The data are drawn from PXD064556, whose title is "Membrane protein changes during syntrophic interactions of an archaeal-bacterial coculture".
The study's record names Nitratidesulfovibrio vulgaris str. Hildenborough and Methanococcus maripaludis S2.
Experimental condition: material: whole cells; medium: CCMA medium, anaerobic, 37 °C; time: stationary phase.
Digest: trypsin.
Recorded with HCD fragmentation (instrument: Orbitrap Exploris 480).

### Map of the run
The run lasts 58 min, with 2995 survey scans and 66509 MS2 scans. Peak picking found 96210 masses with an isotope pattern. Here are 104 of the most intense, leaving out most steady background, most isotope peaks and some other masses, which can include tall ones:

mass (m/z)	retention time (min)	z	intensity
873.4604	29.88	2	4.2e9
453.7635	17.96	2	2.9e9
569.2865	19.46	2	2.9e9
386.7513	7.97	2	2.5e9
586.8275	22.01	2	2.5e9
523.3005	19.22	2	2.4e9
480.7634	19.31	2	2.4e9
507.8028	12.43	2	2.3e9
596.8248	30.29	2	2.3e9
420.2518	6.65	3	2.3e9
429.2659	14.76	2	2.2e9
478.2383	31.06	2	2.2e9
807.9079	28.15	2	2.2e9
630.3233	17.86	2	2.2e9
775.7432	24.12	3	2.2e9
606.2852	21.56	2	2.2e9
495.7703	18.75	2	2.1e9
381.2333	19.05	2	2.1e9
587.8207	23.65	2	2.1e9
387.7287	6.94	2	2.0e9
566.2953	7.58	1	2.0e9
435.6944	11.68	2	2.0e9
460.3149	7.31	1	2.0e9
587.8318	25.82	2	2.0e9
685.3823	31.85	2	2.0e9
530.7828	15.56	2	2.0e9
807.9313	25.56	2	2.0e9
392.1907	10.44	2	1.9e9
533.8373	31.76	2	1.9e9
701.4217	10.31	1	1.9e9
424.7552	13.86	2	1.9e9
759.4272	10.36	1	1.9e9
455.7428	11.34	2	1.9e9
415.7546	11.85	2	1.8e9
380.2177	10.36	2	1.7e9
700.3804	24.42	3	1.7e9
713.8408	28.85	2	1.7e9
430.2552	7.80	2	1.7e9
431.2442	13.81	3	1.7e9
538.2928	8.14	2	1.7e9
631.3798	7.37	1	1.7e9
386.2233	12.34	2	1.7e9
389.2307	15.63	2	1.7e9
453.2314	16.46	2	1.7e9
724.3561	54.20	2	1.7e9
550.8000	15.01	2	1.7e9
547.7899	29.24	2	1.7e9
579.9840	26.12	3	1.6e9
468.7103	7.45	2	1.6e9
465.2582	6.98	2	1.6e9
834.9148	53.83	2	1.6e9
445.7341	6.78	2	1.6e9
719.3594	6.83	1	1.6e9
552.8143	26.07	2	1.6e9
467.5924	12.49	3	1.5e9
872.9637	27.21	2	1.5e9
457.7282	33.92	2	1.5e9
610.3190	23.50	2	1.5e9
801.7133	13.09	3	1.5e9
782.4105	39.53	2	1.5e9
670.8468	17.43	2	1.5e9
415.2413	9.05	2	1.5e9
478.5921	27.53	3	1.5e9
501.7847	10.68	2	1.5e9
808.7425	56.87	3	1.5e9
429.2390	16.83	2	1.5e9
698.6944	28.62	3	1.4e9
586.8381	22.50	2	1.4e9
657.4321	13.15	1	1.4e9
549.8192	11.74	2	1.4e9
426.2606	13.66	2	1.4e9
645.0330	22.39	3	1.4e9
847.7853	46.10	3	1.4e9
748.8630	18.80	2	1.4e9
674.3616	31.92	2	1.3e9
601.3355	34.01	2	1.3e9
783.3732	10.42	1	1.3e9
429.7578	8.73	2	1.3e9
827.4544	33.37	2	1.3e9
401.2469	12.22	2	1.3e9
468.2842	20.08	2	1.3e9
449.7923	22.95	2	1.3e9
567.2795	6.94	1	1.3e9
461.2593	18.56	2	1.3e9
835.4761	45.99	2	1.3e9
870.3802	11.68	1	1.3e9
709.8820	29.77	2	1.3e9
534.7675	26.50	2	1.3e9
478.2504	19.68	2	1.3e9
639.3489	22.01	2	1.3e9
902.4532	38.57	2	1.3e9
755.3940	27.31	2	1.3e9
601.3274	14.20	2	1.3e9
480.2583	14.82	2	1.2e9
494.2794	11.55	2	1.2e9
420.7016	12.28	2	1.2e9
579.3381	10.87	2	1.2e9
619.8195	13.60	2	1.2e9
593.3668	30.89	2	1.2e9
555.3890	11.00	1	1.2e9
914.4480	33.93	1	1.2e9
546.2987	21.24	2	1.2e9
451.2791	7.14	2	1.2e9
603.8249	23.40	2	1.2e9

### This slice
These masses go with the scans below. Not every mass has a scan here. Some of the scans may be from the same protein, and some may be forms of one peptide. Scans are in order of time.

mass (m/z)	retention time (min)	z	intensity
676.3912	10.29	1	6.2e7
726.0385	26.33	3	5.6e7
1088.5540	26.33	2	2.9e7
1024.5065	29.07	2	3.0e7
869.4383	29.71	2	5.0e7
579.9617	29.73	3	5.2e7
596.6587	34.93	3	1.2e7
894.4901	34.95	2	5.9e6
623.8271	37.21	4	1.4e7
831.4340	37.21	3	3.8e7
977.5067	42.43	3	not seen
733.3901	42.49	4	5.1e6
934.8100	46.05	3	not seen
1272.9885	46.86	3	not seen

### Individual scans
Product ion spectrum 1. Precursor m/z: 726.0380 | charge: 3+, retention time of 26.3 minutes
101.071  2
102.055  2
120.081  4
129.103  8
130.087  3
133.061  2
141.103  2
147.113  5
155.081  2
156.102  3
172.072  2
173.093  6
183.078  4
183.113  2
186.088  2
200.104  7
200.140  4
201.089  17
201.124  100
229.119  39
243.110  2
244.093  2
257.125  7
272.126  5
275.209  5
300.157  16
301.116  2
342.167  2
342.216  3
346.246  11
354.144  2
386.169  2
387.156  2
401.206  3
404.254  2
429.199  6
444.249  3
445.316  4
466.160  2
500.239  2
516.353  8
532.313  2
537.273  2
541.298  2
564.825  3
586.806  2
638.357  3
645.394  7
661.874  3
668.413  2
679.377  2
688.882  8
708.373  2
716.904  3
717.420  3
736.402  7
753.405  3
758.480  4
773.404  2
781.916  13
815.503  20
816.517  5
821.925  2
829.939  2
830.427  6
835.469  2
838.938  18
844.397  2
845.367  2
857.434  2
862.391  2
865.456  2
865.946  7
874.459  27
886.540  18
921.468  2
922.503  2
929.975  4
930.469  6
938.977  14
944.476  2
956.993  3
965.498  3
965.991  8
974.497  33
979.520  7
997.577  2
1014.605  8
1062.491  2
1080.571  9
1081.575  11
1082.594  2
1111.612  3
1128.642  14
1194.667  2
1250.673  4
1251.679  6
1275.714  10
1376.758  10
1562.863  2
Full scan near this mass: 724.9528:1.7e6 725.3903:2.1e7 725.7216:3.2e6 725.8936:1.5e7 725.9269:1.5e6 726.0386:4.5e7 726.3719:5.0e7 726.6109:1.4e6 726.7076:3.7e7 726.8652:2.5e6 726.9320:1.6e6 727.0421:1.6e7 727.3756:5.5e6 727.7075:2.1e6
Proposed peptide: DIAEANGETFNQAGLEAVAKK, secure, 99%
Source protein: Phosphonate ABC transporter, periplasmic phosphonate-binding protein, putative (DVU_1937, Q72AQ5, Nitratidesulfovibrio vulgaris)
Fragment ions: a2 = 201.124, b2 = 229.119, y19 2+ = 974.497, y17 2+ = 874.459, y8 = 815.503, y16 2+ = 838.938, y9 = 886.540, int AE = 201.089, b3 = 300.157, y11 = 1128.642, y18 2+ = 938.977, y15 2+ = 781.916, y3 = 346.246, y13 = 1376.758, y12 = 1275.714, y13 2+ = 688.882, y10 = 1014.605, y19-NH3 2+ = 965.991, y5 = 516.353, y1-H2O = 129.103, int QAG = 257.125, y6 = 645.394, int QA = 200.104, y17-NH3 2+ = 865.946, y18-NH3 2+ = 930.469, int AE-CO = 173.093, b4 = 429.199, y16-NH3 2+ = 830.427, y1 = 147.113, int AEA = 272.126, y2 = 275.209, y18-H2O 2+ = 929.975, int AK = 200.140, y4 = 445.316, int AE-H2O = 183.078, immonium F = 120.081, y7 = 758.480, y11 2+ = 564.825, y12 2+ = 638.357, y14 2+ = 753.405, y11-NH3 = 1111.612, y1-NH3 = 130.087, a4 = 401.206, y19-H2O 2+ = 965.498, b5 = 500.239, int NGE = 301.116, y15-NH3 2+ = 773.404, y17-H2O 2+ = 865.456, y10-NH3 = 997.577, immonium E = 102.055, int NQ = 243.110, immonium Q = 101.071, int NG = 172.072, int AN = 186.088, y16-H2O 2+ = 829.939, int AEAN = 386.169

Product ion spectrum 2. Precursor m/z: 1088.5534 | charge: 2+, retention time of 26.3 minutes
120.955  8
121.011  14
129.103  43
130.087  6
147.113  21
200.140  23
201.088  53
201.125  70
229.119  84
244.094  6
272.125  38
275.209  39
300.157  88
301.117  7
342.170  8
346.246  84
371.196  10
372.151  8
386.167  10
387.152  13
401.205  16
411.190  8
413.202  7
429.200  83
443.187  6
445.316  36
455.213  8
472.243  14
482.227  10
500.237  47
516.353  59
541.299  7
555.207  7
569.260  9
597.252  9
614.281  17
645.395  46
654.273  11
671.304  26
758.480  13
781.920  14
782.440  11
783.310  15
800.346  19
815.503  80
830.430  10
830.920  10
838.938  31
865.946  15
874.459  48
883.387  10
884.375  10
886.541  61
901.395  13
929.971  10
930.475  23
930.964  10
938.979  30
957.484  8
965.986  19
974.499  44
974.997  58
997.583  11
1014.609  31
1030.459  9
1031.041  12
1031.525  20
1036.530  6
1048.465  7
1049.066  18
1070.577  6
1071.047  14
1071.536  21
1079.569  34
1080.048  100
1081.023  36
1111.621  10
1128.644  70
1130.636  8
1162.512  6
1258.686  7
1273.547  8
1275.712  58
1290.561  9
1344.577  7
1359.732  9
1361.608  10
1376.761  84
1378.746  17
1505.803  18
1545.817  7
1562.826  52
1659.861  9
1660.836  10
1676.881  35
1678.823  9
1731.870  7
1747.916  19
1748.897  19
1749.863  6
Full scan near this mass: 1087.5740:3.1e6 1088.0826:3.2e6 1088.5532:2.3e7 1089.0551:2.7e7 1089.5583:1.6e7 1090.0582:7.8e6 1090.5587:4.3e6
The same neutral mass as scan 1, at another charge and at about the same time. Shared peaks include that scan's y11, y12, y13, y15 2+, y16 2+, y17 2+, y18 2+ and y19 2+.
Proposed peptide: DIAEANGETFNQAGLEAVAKK, secure, 99%
Source protein: Phosphonate ABC transporter, periplasmic phosphonate-binding protein, putative (DVU_1937, Q72AQ5, Nitratidesulfovibrio vulgaris)
Fragment ions: prec-NH3 2+ = 1080.048, b3 = 300.157, y3 = 346.246, y13 = 1376.761, b2 = 229.119, b4 = 429.200, y8 = 815.503, y11 = 1128.644, a2 = 201.125, y9 = 886.541, y5 = 516.353, y19 2+ isotope = 974.997, y12 = 1275.712, int AE = 201.088, y15 = 1562.826, y17 2+ = 874.459, b5 = 500.237, y6 = 645.395, y19 2+ = 974.499, y1-H2O = 129.103, y2 = 275.209, int AEA = 272.125, y4 = 445.316, y16 = 1676.881, y16 2+ = 838.938, y10 = 1014.609, y18 2+ = 938.979, b7 = 671.304, int AK = 200.140, y1 = 147.113, y19-NH3 2+ = 965.986, b8 = 800.346, y17 = 1747.916, y14 = 1505.803, b6 = 614.281, a4 = 401.205, y17-NH3 2+ = 865.946, y15 2+ = 781.920, a5 = 472.243, b9 = 901.395, y7 = 758.480, y20 2+ = 1031.041, b7-NH3 = 654.273, b5-H2O = 482.227, b9-H2O = 883.387, y18-H2O 2+ = 929.971, int AEAN = 386.167, b9-NH3 = 884.375, y16-NH3 2+ = 830.430, b13 = 1361.608, y11-NH3 = 1111.621, int AGLE = 371.196, y13-NH3 = 1359.732, b10-H2O = 1030.459, b12 = 1290.561, b6-NH3 = 597.252, b4-H2O = 411.190, int EANG = 372.151, b12-NH3 = 1273.547, b10 = 1048.465, y12-NH3 = 1258.686, int NGE = 301.117, b13-NH3 = 1344.577, b11 = 1162.512, y1-NH3 = 130.087

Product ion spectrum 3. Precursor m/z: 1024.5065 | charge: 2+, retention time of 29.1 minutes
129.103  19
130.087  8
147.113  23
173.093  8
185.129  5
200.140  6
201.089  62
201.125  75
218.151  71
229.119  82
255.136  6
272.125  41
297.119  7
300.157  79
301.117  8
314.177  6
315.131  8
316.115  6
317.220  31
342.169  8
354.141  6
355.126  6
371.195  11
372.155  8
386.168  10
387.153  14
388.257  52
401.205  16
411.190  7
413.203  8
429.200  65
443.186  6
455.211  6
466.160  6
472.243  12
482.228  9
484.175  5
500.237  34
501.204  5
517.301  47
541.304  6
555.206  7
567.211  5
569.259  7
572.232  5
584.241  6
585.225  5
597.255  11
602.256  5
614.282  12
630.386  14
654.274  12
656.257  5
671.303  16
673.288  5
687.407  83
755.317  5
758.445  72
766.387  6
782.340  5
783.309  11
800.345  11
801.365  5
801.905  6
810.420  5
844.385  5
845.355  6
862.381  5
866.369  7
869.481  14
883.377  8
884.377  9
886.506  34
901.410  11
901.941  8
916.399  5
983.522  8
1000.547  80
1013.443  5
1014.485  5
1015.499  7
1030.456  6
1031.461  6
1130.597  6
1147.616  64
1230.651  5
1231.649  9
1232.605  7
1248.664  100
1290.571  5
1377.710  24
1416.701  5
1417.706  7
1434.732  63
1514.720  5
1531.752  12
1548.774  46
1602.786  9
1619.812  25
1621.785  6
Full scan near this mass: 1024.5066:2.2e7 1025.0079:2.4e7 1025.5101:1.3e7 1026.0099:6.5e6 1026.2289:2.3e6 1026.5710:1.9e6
Against scan 1, this peptide measures about 128.09 Da lighter. Recurring here: that scan's b2, b3, b4, b5 and y1. Moved by the same mass: scan 1's y3 to 218.151 (y2 here), y4 to 317.220 (y3 here), y5 to 388.257 (y4 here), y6 to 517.301 (y5 here), y7 to 630.386 (y6 here).
Proposed peptide: DIAEANGETFNQAGLEAVAK, secure, 99%
Source protein: Phosphonate ABC transporter, periplasmic phosphonate-binding protein, putative (DVU_1937, Q72AQ5, Nitratidesulfovibrio vulgaris)
Fragment ions: y12 = 1248.664, y7 = 687.407, b2 = 229.119, y10 = 1000.547, b3 = 300.157, a2 = 201.125, y8 = 758.445, y2 = 218.151, b4 = 429.200, y11 = 1147.616, y14 = 1434.732, int AE = 201.089, y4 = 388.257, y5 = 517.301, y15 = 1548.774, int AEA = 272.125, b5 = 500.237, y9 = 886.506, y3 = 317.220, y16 = 1619.812, y13 = 1377.710, y1 = 147.113, y1-H2O = 129.103, a4 = 401.205, b7 = 671.303, y9-NH3 = 869.481, y6 = 630.386, y15-NH3 = 1531.752, a5 = 472.243, b7-NH3 = 654.274, b6 = 614.282, b6-NH3 = 597.255, int AGLE = 371.195, b8 = 800.345, int AEAN = 386.168, y16-NH3 = 1602.786, y12-NH3 = 1231.649, b5-H2O = 482.228, y10-NH3 = 983.522, int AE-CO = 173.093, y18-NH3 2+ = 901.941, y1-NH3 = 130.087, int NGE = 301.117, b9-H2O = 883.377, int EANG = 372.155, int EAN = 315.131, prec-H2O 2+ = 1015.499, y14-NH3 = 1417.706, b4-H2O = 411.190, int EAN-H2O = 297.119, b10-H2O isotope = 1031.461, b10-H2O = 1030.456, y2-H2O = 200.140, y11-NH3 = 1130.597, b12 = 1290.571, int IA = 185.129, y12-H2O = 1230.651, b8-H2O = 782.340

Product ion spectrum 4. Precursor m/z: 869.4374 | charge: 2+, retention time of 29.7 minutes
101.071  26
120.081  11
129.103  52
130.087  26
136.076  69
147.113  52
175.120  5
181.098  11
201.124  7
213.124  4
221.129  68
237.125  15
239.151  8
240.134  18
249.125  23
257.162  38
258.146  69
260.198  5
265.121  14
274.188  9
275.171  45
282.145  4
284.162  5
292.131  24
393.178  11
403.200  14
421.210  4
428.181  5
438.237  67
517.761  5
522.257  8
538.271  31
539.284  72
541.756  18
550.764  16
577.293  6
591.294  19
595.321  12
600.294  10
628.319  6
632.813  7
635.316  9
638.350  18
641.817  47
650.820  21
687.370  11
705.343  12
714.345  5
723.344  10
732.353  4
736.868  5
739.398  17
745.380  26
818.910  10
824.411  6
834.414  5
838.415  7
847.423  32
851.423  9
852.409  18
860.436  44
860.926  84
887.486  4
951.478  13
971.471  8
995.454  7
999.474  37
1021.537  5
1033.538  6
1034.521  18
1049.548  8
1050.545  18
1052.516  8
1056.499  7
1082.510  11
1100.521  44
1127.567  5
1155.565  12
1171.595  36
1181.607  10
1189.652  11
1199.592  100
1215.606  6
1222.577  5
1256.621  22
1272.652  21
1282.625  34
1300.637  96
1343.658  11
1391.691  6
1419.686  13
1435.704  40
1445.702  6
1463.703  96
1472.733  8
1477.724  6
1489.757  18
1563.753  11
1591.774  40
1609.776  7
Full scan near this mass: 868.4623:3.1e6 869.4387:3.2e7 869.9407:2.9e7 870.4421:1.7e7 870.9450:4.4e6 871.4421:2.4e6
Proposed peptide: TFGGADRFFTVTYQK, secure, 99%
Source protein: Phosphonate ABC transporter, periplasmic phosphonate-binding protein, putative (DVU_1937, Q72AQ5, Nitratidesulfovibrio vulgaris)
Fragment ions: b11 = 1199.592, b13 = 1463.703, b12 = 1300.637, prec-NH3 2+ = 860.926, y4 = 539.284, y2-NH3 = 258.146, immonium Y = 136.076, a2 = 221.129, y3 = 438.237, y1 = 147.113, y1-H2O = 129.103, b12-H2O 2+ = 641.817, y2 = 275.171, b10 = 1100.521, prec-H2O 2+ = 860.436, a13 = 1435.704, b14 = 1591.774, y2-H2O = 257.162, b9 = 999.474, a11 = 1171.595, b12-H2O = 1282.625, immonium Q = 101.071, y1-NH3 = 130.087, y13 2+ = 745.380, int YQ = 292.131, b2 = 249.125, b12 2+ = 650.820, b11-H2O 2+ = 591.294, y13 = 1489.757, y5 = 638.350, b8 = 852.409, b10-H2O 2+ = 541.756, y6 = 739.398, b10 2+ = 550.764, int TY-CO = 237.125, int TY = 265.121, b7 = 705.343, y9 2+ = 595.321, immonium F = 120.081, y9 = 1189.652, b10-H2O = 1082.510, int TYQ = 393.178, b13-H2O 2+ = 723.344, y14 2+ = 818.910, b11 2+ = 600.294, a9 = 971.471, y4-NH3 = 522.257, y13-NH3 = 1472.733, int TV = 201.124, y8 = 1033.538, b13-H2O = 1445.702, a8 = 824.411, y13-NH3 2+ = 736.868, b13 2+ = 732.353, y3-NH3 = 421.210

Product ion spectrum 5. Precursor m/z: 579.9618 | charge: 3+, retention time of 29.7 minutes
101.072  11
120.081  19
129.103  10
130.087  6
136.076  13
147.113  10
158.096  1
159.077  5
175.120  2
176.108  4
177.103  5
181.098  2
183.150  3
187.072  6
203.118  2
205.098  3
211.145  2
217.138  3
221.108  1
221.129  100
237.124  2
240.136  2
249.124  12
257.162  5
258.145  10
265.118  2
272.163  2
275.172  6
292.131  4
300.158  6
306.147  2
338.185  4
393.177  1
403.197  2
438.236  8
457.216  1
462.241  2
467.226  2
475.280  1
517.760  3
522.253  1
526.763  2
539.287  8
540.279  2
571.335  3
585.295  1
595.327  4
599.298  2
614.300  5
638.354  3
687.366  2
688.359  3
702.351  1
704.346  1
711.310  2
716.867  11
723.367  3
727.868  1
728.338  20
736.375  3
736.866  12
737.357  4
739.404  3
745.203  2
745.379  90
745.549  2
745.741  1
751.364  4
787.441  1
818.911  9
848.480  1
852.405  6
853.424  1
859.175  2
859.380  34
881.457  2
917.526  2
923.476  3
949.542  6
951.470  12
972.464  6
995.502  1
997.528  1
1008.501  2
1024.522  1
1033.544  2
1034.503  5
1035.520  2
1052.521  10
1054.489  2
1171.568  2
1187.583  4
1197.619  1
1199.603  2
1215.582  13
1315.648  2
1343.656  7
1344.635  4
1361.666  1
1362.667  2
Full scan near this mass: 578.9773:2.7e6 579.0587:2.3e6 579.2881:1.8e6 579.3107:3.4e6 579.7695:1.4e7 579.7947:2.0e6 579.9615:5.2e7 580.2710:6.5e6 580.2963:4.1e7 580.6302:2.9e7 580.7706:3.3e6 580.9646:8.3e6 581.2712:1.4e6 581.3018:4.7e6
Same neutral mass as scan 4, in a different charge state and at about the same time. Shared peaks include that scan's y3, y4, y5, y6, y8, y9 2+, y13 2+ and y14 2+.
Proposed peptide: TFGGADRFFTVTYQK, secure, 99%
Source protein: Phosphonate ABC transporter, periplasmic phosphonate-binding protein, putative (DVU_1937, Q72AQ5, Nitratidesulfovibrio vulgaris)
Fragment ions: a2 = 221.129, y13 2+ = 745.379, immonium F = 120.081, immonium Y = 136.076, b2 = 249.124, y13-NH3 2+ = 736.866, y12 2+ = 716.867, immonium Q = 101.072, y1 = 147.113, y2-NH3 = 258.145, y1-H2O = 129.103, y14 2+ = 818.911, y4 = 539.287, y3 = 438.236, b8 = 852.405, y2 = 275.172, y1-NH3 = 130.087, y2-H2O = 257.162, int FG-CO = 177.103, int YQ = 292.131, y9 2+ = 595.327, y5 = 638.354, y13-H2O 2+ = 736.375, y11 2+ = 688.359, int FG = 205.098, y6 = 739.404, y8 = 1033.544, b3 = 306.147, int TY = 265.118, int TY-CO = 237.124, b11 = 1199.603, int TYQ = 393.177, y4-NH3 = 522.253
Further peaks fit a co-eluting peptide: DAIMNFEYR/2 at m/z 579.77, with y1 = 175.120, b2 = 187.072, b3 = 300.158, y2 = 338.185, y3 = 467.226, y4 = 614.300, y5 = 728.338, y6 = 859.380, y7 = 972.464

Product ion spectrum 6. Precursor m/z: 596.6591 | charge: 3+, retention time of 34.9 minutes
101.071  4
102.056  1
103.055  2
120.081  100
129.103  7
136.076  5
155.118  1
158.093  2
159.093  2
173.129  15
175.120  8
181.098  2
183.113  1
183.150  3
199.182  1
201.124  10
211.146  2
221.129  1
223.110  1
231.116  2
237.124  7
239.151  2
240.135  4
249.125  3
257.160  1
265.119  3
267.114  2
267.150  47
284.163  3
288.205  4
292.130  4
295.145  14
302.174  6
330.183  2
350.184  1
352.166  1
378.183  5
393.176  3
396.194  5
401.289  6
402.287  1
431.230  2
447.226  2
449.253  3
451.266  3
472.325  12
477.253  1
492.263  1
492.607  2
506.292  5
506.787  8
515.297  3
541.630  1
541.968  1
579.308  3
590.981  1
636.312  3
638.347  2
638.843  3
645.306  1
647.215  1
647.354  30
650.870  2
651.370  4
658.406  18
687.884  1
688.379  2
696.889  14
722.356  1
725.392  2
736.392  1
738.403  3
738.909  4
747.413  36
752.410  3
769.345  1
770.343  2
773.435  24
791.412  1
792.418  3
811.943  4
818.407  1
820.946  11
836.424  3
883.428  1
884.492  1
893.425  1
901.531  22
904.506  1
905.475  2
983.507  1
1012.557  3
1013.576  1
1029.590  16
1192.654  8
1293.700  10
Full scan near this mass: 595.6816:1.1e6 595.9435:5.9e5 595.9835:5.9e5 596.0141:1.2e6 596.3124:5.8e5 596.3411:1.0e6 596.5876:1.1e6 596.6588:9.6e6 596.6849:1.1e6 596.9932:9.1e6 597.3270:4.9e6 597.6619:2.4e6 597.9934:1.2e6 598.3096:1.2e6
Proposed peptide: FFTVTYQKDWAIIR, secure, 99%
Source protein: Phosphonate ABC transporter, periplasmic phosphonate-binding protein, putative (DVU_1937, Q72AQ5, Nitratidesulfovibrio vulgaris)
Fragment ions: immonium F = 120.081, a2 = 267.150, y12 2+ = 747.413, y10 2+ = 647.354, y6 = 773.435, y7 = 901.531, y5 = 658.406, y8 = 1029.590, int TV-CO = 173.129, b2 = 295.145, y11 2+ = 696.889, y4 = 472.325, y13 2+ = 820.946, int TV = 201.124, y10 = 1293.700, y9 = 1192.654, y1 = 175.120, y8-NH3 2+ = 506.787, int TY-CO = 237.124, y3 = 401.289, int TVT = 302.174, immonium Y = 136.076, y8-H2O 2+ = 506.292, b3-H2O = 378.183, b3 = 396.194, y13-H2O 2+ = 811.943, y12-H2O 2+ isotope = 738.909, int YQ = 292.130, y2 = 288.205, immonium Q = 101.071, y8-NH3 = 1012.557, int TYQ = 393.176, y10-NH3 2+ = 638.843, int TVT-H2O = 284.163, y7 2+ = 451.266, int FT = 249.125, y8 2+ = 515.297, y12-H2O 2+ = 738.403, int TY = 265.119, immonium W = 159.093, y11-NH3 2+ = 688.379, y10-H2O 2+ = 638.347, int FT-H2O = 231.116, y1-NH3 = 158.093, prec-NH3 3+ = 590.981, int FT-CO = 221.129, b4-H2O = 477.253, int TV-H2O = 183.113, y11-H2O 2+ = 687.884, int QK = 257.160

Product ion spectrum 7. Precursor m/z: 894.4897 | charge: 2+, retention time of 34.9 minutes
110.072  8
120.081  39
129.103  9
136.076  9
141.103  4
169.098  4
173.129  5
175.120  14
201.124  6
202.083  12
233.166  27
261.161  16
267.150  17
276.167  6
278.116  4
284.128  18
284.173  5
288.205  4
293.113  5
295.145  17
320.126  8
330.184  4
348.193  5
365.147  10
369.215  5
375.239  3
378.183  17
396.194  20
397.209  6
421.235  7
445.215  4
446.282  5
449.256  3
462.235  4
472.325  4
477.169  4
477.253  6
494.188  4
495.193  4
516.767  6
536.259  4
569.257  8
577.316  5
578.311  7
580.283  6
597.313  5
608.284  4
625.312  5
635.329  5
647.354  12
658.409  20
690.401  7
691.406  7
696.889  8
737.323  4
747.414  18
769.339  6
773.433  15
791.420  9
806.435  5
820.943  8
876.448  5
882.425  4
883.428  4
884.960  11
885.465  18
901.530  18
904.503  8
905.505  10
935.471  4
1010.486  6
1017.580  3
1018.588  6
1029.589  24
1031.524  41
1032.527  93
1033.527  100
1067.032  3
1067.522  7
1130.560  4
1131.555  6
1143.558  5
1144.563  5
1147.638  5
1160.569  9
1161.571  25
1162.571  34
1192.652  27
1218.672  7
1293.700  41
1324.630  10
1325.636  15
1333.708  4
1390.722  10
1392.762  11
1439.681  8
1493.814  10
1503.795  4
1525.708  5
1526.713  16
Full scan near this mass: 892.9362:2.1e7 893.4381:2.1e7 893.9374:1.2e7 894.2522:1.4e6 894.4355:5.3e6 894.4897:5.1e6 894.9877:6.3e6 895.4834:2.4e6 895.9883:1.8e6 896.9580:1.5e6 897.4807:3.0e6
The same neutral mass as scan 6, at another charge and at about the same time. Shared peaks include scan 6's y7, y8, y9, y10, y10 2+, y11 2+, y12 2+ and y13 2+.
Proposed peptide: FFTVTYQKDWAIIR, probable, 90%
Source protein: Phosphonate ABC transporter, periplasmic phosphonate-binding protein, putative (DVU_1937, Q72AQ5, Nitratidesulfovibrio vulgaris)
Fragment ions: y10 = 1293.700, immonium F = 120.081, y9 = 1192.652, y8 = 1029.589, b3 = 396.194, y5 = 658.409, y12 2+ = 747.414, y7 = 901.530, b2 = 295.145, a2 = 267.150, b3-H2O = 378.183, y6 = 773.433, y1 = 175.120, y10 2+ = 647.354, y11 = 1392.762, y12 = 1493.814, immonium Y = 136.076, y13 2+ = 820.943, y11 2+ = 696.889, b4-H2O = 477.253, b9 = 1130.560, y4 = 472.325, y2 = 288.205
Further peaks fit a co-eluting peptide: FLSNYEPEDIMAVTR/2 at m/z 892.94, with b2 = 261.161, y2 = 276.167, b3 = 348.193, y3 = 375.239, b4 = 462.235, y5 = 577.316, y6 = 690.401, y9 = 1031.524, y10 = 1160.569

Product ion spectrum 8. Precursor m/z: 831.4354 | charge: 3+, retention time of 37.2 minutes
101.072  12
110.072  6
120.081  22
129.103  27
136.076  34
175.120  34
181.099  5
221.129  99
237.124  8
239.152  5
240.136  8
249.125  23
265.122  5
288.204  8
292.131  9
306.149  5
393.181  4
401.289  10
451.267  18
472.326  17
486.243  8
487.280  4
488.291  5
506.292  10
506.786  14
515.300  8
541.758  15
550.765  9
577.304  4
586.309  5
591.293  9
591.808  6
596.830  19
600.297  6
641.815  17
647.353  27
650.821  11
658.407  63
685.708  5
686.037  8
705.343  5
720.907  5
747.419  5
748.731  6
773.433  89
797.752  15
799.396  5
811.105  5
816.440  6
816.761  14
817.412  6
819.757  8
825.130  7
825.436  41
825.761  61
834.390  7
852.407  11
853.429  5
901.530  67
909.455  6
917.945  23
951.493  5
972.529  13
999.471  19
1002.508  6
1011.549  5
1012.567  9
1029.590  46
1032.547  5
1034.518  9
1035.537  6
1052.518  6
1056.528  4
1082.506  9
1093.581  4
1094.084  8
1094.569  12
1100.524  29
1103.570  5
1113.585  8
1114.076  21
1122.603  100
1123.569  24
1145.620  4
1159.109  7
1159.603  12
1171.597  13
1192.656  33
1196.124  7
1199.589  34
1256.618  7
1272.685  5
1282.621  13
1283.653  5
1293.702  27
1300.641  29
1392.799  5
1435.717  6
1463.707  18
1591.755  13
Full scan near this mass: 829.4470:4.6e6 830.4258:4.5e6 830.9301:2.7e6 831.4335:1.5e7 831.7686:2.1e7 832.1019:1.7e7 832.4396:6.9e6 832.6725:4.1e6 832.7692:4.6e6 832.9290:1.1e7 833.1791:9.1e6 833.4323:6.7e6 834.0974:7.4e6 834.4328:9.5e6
Against scan 7, the neutral mass is about 704.32 Da heavier. Recurring here: scan 7's y5, y6, y7, y8, y9, y10, y10 2+ and y12 2+. Shifted by that mass: scan 7's b2 to 999.471 (b9 here), b3 to 1100.524 (b10 here).
Proposed peptide: TFGGADRFFTVTYQKDWAIIR, secure, 99%
Source protein: Phosphonate ABC transporter, periplasmic phosphonate-binding protein, putative (DVU_1937, Q72AQ5, Nitratidesulfovibrio vulgaris)
Fragment ions: a2 = 221.129, y6 = 773.433, y7 = 901.530, y5 = 658.407, prec-NH3 3+ = 825.761, y8 = 1029.590, prec-H2O 3+ = 825.436, immonium Y = 136.076, b11 = 1199.589, y1 = 175.120, y9 = 1192.656, b12 = 1300.641, b10 = 1100.524, y10 2+ = 647.353, y10 = 1293.702, b2 = 249.125, b16 2+ = 917.945, immonium F = 120.081, y19-NH3 2+ = 1114.076, b9 = 999.471, y9 2+ = 596.830, b13 = 1463.707, y7 2+ = 451.267, y4 = 472.326, b12-H2O 2+ = 641.815, y20 3+ = 797.752, b10-H2O 2+ = 541.758, y8-NH3 2+ = 506.786, b14 = 1591.755, a11 = 1171.597, b12-H2O = 1282.621, y15 2+ = 972.529, b20 2+ = 1159.603, immonium Q = 101.072, b8 = 852.407, b12 2+ = 650.821, y8-H2O 2+ = 506.292, y3 = 401.289, b11-H2O 2+ = 591.293, b10-H2O = 1082.506, b10 2+ = 550.765, int YQ = 292.131, y8-NH3 = 1012.567, int TY-CO = 237.124, y2 = 288.204, y19-H2O 2+ = 1113.585, y8 2+ = 515.300, y18 2+ = 1094.084, b8-H2O = 834.390, y20 2+ = 1196.124, b11 2+ = 600.297, a13 = 1435.717, y19 3+ = 748.731, b3 = 306.149, int TY = 265.122, b7 = 705.343, y12 2+ = 747.419, int TYQ = 393.181

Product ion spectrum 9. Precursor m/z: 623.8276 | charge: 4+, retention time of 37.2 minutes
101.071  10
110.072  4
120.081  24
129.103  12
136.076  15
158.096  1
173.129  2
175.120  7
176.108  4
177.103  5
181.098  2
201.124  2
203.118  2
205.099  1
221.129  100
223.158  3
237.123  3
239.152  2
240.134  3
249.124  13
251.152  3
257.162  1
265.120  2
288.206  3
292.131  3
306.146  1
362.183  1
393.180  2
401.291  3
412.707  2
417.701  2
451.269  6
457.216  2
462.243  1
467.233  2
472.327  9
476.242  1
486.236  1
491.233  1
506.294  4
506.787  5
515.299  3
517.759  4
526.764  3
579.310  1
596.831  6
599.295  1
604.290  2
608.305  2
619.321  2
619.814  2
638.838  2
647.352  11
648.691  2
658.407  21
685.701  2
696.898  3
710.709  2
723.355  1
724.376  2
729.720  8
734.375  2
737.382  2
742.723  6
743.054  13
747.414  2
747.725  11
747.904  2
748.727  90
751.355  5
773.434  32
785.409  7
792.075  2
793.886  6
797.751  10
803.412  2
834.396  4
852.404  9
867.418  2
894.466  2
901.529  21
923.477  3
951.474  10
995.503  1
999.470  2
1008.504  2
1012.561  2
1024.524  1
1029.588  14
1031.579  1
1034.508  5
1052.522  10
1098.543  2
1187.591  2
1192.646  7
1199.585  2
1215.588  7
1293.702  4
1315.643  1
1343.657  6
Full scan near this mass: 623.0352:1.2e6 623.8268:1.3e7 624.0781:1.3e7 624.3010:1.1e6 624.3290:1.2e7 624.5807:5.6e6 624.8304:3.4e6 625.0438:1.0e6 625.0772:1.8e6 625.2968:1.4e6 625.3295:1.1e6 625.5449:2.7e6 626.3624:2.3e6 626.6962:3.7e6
The same neutral mass as scan 8, in a different charge state and at about the same time. The peaks in common include scan 8's y8 2+, y9, y9 2+, y10, y10 2+, y12 2+, y19 3+ and y20 3+.
Proposed peptide: TFGGADRFFTVTYQKDWAIIR, secure, 99%
Source protein: Phosphonate ABC transporter, periplasmic phosphonate-binding protein, putative (DVU_1937, Q72AQ5, Nitratidesulfovibrio vulgaris)
Fragment ions: a2 = 221.129, y19 3+ = 748.727, y6 = 773.434, immonium F = 120.081, y7 = 901.529, y5 = 658.407, immonium Y = 136.076, y8 = 1029.588, b2 = 249.124, y10 2+ = 647.352, immonium Q = 101.071, y20 3+ = 797.751, y4 = 472.327, b8 = 852.404, y18 3+ = 729.720, y1 = 175.120, y9 = 1192.646, y7 2+ = 451.269, y9 2+ = 596.831, y8-NH3 2+ = 506.787, int FG-CO = 177.103, y10 = 1293.702, y8-H2O 2+ = 506.294, b8-H2O = 834.396, y3 = 401.291, y8 2+ = 515.299, int YQ = 292.131, y2 = 288.206, int TY-CO = 237.123, y8-NH3 = 1012.561, y15 3+ = 648.691, b9 = 999.470, prec-H2O 4+ = 619.321, y12 2+ = 747.414, int TV = 201.124, b8-H2O 2+ = 417.701, int TYQ = 393.180, y17 3+ = 710.709, y10-NH3 2+ = 638.838, int TV-CO = 173.129, int TY = 265.120, b11 = 1199.585, int FG = 205.099, b3 = 306.146, int QK = 257.162, b9-H2O 2+ = 491.233, b13-H2O 2+ = 723.355, int DWAI = 486.236

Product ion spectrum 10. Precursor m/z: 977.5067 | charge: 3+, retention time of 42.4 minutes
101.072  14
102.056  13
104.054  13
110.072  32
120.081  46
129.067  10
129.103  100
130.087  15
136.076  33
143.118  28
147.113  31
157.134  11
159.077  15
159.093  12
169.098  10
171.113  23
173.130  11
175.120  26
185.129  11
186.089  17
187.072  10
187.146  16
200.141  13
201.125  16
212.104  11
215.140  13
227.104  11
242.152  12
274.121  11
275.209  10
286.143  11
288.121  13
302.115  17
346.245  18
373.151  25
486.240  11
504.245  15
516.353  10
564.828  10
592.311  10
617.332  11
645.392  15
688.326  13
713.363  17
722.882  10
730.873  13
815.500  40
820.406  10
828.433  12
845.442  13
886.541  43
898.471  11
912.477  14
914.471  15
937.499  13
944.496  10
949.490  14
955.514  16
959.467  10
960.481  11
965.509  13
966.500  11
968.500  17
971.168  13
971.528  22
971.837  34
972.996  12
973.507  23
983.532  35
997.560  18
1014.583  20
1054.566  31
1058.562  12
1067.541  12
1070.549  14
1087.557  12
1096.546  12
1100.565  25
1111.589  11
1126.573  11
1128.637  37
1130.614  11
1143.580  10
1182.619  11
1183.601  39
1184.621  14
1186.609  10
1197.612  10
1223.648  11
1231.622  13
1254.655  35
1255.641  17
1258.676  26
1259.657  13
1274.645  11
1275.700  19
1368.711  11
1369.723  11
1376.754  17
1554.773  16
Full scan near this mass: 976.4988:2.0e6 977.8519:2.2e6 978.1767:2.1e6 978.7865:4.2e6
Compared with scan 2, the neutral mass is about 754.41 Da heavier. Shared peaks include that scan's y3, y5, y6, y8, y9, y11, y12 and y13. Moved by the same mass: scan 2's b2 to 983.532 (b8 here), b3 to 1054.566 (b9 here), b4 to 1183.601 (b10 here), b5 to 1254.655 (b11 here), b6 to 1368.711 (b12 here).
Proposed peptide: DWAIIRDIAEANGETFNQAGLEAVAKK, secure, 99%
Source protein: Phosphonate ABC transporter, periplasmic phosphonate-binding protein, putative (DVU_1937, Q72AQ5, Nitratidesulfovibrio vulgaris)
Fragment ions: y1-H2O = 129.103, immonium F = 120.081, y9 = 886.541, y8 = 815.500, b10 = 1183.601, y11 = 1128.637, b8 = 983.532, b11 = 1254.655, prec-NH3 3+ = 971.837, b9 = 1054.566, y1 = 147.113, int GL-CO = 143.118, y12-NH3 = 1258.676, b3 = 373.151, int GL = 171.113, y10 = 1014.583, y12 = 1275.700, y10-NH3 = 997.560, y3 = 346.245, int AN = 186.089, y13 = 1376.754, b13 2+ = 713.363, b2 = 302.115, b14 = 1554.773, y6 = 645.392, int GE-CO = 159.077, y1-NH3 = 130.087, immonium Q = 101.072, immonium E = 102.056, b8-H2O = 965.509, int AK = 200.141, int GET = 288.121, immonium W = 159.093, int AGL = 242.152, int AI = 185.129, b12 isotope = 1369.723, b8-NH3 = 966.500, b12 = 1368.711, a2 = 274.121, int AI-CO = 157.134, b4 = 486.240, y5 = 516.353, b21 2+ = 1143.580, int AG = 129.067, b10 2+ = 592.311, y11 2+ = 564.828, int GE = 187.072, y2 = 275.209

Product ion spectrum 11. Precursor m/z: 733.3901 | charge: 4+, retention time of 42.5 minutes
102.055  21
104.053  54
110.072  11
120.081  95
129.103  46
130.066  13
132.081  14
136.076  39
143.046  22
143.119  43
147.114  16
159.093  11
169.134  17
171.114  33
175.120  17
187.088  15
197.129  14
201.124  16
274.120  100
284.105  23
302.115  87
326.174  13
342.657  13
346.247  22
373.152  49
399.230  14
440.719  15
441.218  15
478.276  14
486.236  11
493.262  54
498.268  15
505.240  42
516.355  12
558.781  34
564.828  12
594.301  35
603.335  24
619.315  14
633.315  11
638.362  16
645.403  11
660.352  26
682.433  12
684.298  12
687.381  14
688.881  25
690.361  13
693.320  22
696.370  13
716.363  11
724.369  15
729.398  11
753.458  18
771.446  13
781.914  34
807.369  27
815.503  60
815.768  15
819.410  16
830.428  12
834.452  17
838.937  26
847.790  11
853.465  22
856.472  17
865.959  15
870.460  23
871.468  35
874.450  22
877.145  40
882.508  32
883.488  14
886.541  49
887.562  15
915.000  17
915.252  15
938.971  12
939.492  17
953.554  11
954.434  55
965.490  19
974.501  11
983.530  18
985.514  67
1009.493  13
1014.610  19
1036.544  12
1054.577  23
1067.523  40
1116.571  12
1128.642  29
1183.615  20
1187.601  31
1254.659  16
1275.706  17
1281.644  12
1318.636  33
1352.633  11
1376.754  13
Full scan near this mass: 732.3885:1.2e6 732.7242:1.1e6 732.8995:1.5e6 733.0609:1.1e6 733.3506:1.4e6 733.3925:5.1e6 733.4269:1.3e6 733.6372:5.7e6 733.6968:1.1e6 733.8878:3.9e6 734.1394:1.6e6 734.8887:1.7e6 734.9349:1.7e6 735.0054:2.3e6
Same neutral mass as scan 10, in a different charge state and at about the same time. Shared peaks include that scan's y5, y6, y8, y9, y11, y11 2+, y12 and y13.
Proposed peptide: DWAIIRDIAEANGETFNQAGLEAVAKK, probable, 90%
Source protein: Phosphonate ABC transporter, periplasmic phosphonate-binding protein, putative (DVU_1937, Q72AQ5, Nitratidesulfovibrio vulgaris)
Fragment ions: a2 = 274.120, immonium F = 120.081, b2 = 302.115, y8 = 815.503, y9 = 886.541, b3 = 373.152, y1-H2O = 129.103, int GL-CO = 143.119, y25 3+ = 877.145, y15 2+ = 781.914, int GL = 171.114, y11 = 1128.642, y16 2+ = 838.937, y13 2+ = 688.881, b7 = 870.460, b2-H2O = 284.105, b9 = 1054.577, y24 3+ = 853.465, y17 2+ = 874.450, y3 = 346.247, immonium E = 102.055, b10 = 1183.615, y10 = 1014.610, y19-H2O 2+ = 965.490, b8 = 983.530, y12 = 1275.706, y1 = 147.114, b15-H2O 2+ = 819.410, y12 2+ = 638.362, b11 = 1254.659, y23 3+ = 815.768, y17-NH3 2+ = 865.959, b11-NH3 2+ = 619.315, y13 = 1376.754, y5 = 516.355, y11 2+ = 564.828, y16-NH3 2+ = 830.428, y18 2+ = 938.971, b9-H2O = 1036.544, y19 2+ = 974.501, immonium W = 159.093, y6 = 645.403, b4 = 486.236

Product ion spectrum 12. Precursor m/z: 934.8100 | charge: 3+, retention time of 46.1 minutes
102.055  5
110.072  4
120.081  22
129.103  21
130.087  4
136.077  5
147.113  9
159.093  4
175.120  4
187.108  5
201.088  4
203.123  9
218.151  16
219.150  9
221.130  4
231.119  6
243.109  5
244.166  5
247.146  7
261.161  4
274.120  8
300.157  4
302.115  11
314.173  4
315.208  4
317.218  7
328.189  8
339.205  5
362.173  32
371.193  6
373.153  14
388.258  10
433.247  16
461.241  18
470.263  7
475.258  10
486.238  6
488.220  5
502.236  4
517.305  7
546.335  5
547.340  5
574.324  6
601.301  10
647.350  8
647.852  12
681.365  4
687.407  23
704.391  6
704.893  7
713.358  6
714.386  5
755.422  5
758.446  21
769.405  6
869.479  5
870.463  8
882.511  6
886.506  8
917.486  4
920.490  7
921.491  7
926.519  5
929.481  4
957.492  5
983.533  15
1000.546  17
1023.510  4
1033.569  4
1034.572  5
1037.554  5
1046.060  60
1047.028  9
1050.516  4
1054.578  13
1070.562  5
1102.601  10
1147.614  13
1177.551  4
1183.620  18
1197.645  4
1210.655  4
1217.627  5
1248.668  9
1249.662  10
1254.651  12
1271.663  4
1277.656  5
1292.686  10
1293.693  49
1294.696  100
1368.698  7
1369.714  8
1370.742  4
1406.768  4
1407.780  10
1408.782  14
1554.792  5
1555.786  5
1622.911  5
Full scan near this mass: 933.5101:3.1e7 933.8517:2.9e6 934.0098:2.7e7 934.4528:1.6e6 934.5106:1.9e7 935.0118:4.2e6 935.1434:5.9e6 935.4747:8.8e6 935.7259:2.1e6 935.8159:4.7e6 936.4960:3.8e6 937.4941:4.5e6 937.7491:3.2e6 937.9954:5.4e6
Against scan 10, the neutral mass is about 128.09 Da lighter. Shared peaks include scan 10's b4, b8, b9, b10, b11, b12, b13 2+ and y1. Shifted by that mass: scan 10's y3 to 218.151 (y2 here), y5 to 388.258 (y4 here), y6 to 517.305 (y5 here), y8 to 687.407 (y7 here), y9 to 758.446 (y8 here).
Proposed peptide: DWAIIRDIAEANGETFNQAGLEAVAK, secure, 99%
Source protein: Phosphonate ABC transporter, periplasmic phosphonate-binding protein, putative (DVU_1937, Q72AQ5, Nitratidesulfovibrio vulgaris)
Fragment ions: y7 = 687.407, immonium F = 120.081, y8 = 758.446, y1-H2O = 129.103, b10 = 1183.620, y10 = 1000.546, y2 = 218.151, b8 = 983.533, b3 = 373.153, b9 = 1054.578, y11 = 1147.614, b11 = 1254.651, b2 = 302.115, y12 isotope = 1249.662, y4 = 388.258, y1 = 147.113, y12 = 1248.668, y9 = 886.506, b7 = 870.463, a2 = 274.120, y5 = 517.305, b12 = 1368.698, y3 = 317.218, int AGLE = 371.193, b13 2+ = 713.358, b4 = 486.238, b9-NH3 = 1037.554, int ANG = 243.109, immonium E = 102.055, y9-NH3 = 869.479, b6 = 755.422, immonium W = 159.093, int DIA = 300.157, y1-NH3 = 130.087, int IAE = 314.173
Further peaks fit a co-eluting peptide: FVDVLPYLNTSESLLR/2 at m/z 933.51, with y1 = 175.120, b2 = 247.146, b3 = 362.173, b4 = 461.241, b5 = 574.324, y11 = 1292.686

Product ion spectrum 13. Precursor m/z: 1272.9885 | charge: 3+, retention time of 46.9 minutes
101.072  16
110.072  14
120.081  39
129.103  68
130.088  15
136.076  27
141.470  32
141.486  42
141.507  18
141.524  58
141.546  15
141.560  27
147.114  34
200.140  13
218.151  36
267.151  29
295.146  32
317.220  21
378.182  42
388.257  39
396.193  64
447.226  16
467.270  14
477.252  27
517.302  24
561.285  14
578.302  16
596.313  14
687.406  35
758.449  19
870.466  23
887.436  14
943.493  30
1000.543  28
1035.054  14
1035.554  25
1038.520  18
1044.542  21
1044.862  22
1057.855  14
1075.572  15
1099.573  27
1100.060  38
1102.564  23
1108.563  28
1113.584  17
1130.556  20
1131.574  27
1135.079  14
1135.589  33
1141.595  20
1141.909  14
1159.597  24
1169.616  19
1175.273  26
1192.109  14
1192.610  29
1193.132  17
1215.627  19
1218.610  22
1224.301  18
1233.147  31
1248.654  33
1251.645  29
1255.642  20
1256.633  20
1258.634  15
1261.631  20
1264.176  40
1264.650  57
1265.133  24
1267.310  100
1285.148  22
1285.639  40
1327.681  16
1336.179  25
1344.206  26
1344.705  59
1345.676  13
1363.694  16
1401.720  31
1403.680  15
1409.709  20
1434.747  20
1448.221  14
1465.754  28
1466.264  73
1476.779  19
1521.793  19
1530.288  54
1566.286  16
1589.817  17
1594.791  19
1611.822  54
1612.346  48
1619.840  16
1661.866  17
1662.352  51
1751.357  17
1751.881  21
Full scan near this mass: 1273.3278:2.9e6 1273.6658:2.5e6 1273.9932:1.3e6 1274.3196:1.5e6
Compared with scan 12, the neutral mass is about 1014.54 Da heavier. Shared peaks include scan 12's y2, y3, y4, y5, y7, y8, y10 and y12.
Proposed peptide: FFTVTYQKDWAIIRDIAEANGETFNQAGLEAVAK, secure, 99%
Source protein: Phosphonate ABC transporter, periplasmic phosphonate-binding protein, putative (DVU_1937, Q72AQ5, Nitratidesulfovibrio vulgaris)
Fragment ions: prec-NH3 3+ = 1267.310, y27 2+ isotope = 1466.264, y1-H2O = 129.103, b3 = 396.193, y25 2+ isotope = 1344.705, b3-H2O = 378.182, y4 = 388.257, immonium F = 120.081, y2 = 218.151, y7 = 687.406, y1 = 147.114, b19 2+ isotope = 1135.589, y12 = 1248.654, b2 = 295.146, y26 2+ = 1401.720, a2 = 267.151, b20 2+ isotope = 1192.610, y10 = 1000.543, y27 2+ = 1465.754, b4-H2O = 477.252, immonium Y = 136.076, b18 2+ = 1099.573, y25 2+ = 1344.206, b17 2+ isotope = 1035.554, y5 = 517.302, y21 2+ = 1102.564, b22 2+ = 1285.148, y3 = 317.220, y14 = 1434.747, b9 = 1130.556, y23 2+ = 1215.627, y8 = 758.449, y30 2+ = 1661.866, y16 = 1619.840, b5-H2O = 578.302, immonium Q = 101.072, y1-NH3 = 130.088, b20 2+ = 1192.109, b5 = 596.313, b7 = 887.436, b19 2+ = 1135.079, b17 2+ = 1035.054, y2-H2O = 200.140

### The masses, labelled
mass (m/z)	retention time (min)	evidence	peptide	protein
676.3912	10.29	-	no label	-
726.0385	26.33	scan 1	DIAEANGETFNQAGLEAVAKK	Phosphonate ABC transporter, periplasmic phosphonate-binding protein, putative (Q72AQ5)
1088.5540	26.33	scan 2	DIAEANGETFNQAGLEAVAKK	Phosphonate ABC transporter, periplasmic phosphonate-binding protein, putative (Q72AQ5)
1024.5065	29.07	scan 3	DIAEANGETFNQAGLEAVAK	Phosphonate ABC transporter, periplasmic phosphonate-binding protein, putative (Q72AQ5)
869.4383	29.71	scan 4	TFGGADRFFTVTYQK	Phosphonate ABC transporter, periplasmic phosphonate-binding protein, putative (Q72AQ5)
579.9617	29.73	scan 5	TFGGADRFFTVTYQK	Phosphonate ABC transporter, periplasmic phosphonate-binding protein, putative (Q72AQ5)
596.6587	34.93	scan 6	FFTVTYQKDWAIIR	Phosphonate ABC transporter, periplasmic phosphonate-binding protein, putative (Q72AQ5)
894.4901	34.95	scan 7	FFTVTYQKDWAIIR	Phosphonate ABC transporter, periplasmic phosphonate-binding protein, putative (Q72AQ5)
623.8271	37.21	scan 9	TFGGADRFFTVTYQKDWAIIR	Phosphonate ABC transporter, periplasmic phosphonate-binding protein, putative (Q72AQ5)
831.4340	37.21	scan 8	TFGGADRFFTVTYQKDWAIIR	Phosphonate ABC transporter, periplasmic phosphonate-binding protein, putative (Q72AQ5)
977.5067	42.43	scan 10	DWAIIRDIAEANGETFNQAGLEAVAKK	Phosphonate ABC transporter, periplasmic phosphonate-binding protein, putative (Q72AQ5)
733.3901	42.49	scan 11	DWAIIRDIAEANGETFNQAGLEAVAKK	Phosphonate ABC transporter, periplasmic phosphonate-binding protein, putative (Q72AQ5)
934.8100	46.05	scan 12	DWAIIRDIAEANGETFNQAGLEAVAK	Phosphonate ABC transporter, periplasmic phosphonate-binding protein, putative (Q72AQ5)
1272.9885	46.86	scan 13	FFTVTYQKDWAIIRDIAEANGETFNQAGLEAVAK	Phosphonate ABC transporter, periplasmic phosphonate-binding protein, putative (Q72AQ5)

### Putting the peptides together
- Scans 1, 2, 3, 4, 5, 6, 7, 8, 9, 10, 11, 12 and 13: 8 peptides of Phosphonate ABC transporter, periplasmic phosphonate-binding protein, putative (DVU_1937, Q72AQ5, Nitratidesulfovibrio vulgaris). These scans cover residues 286-327 of its 337 residues.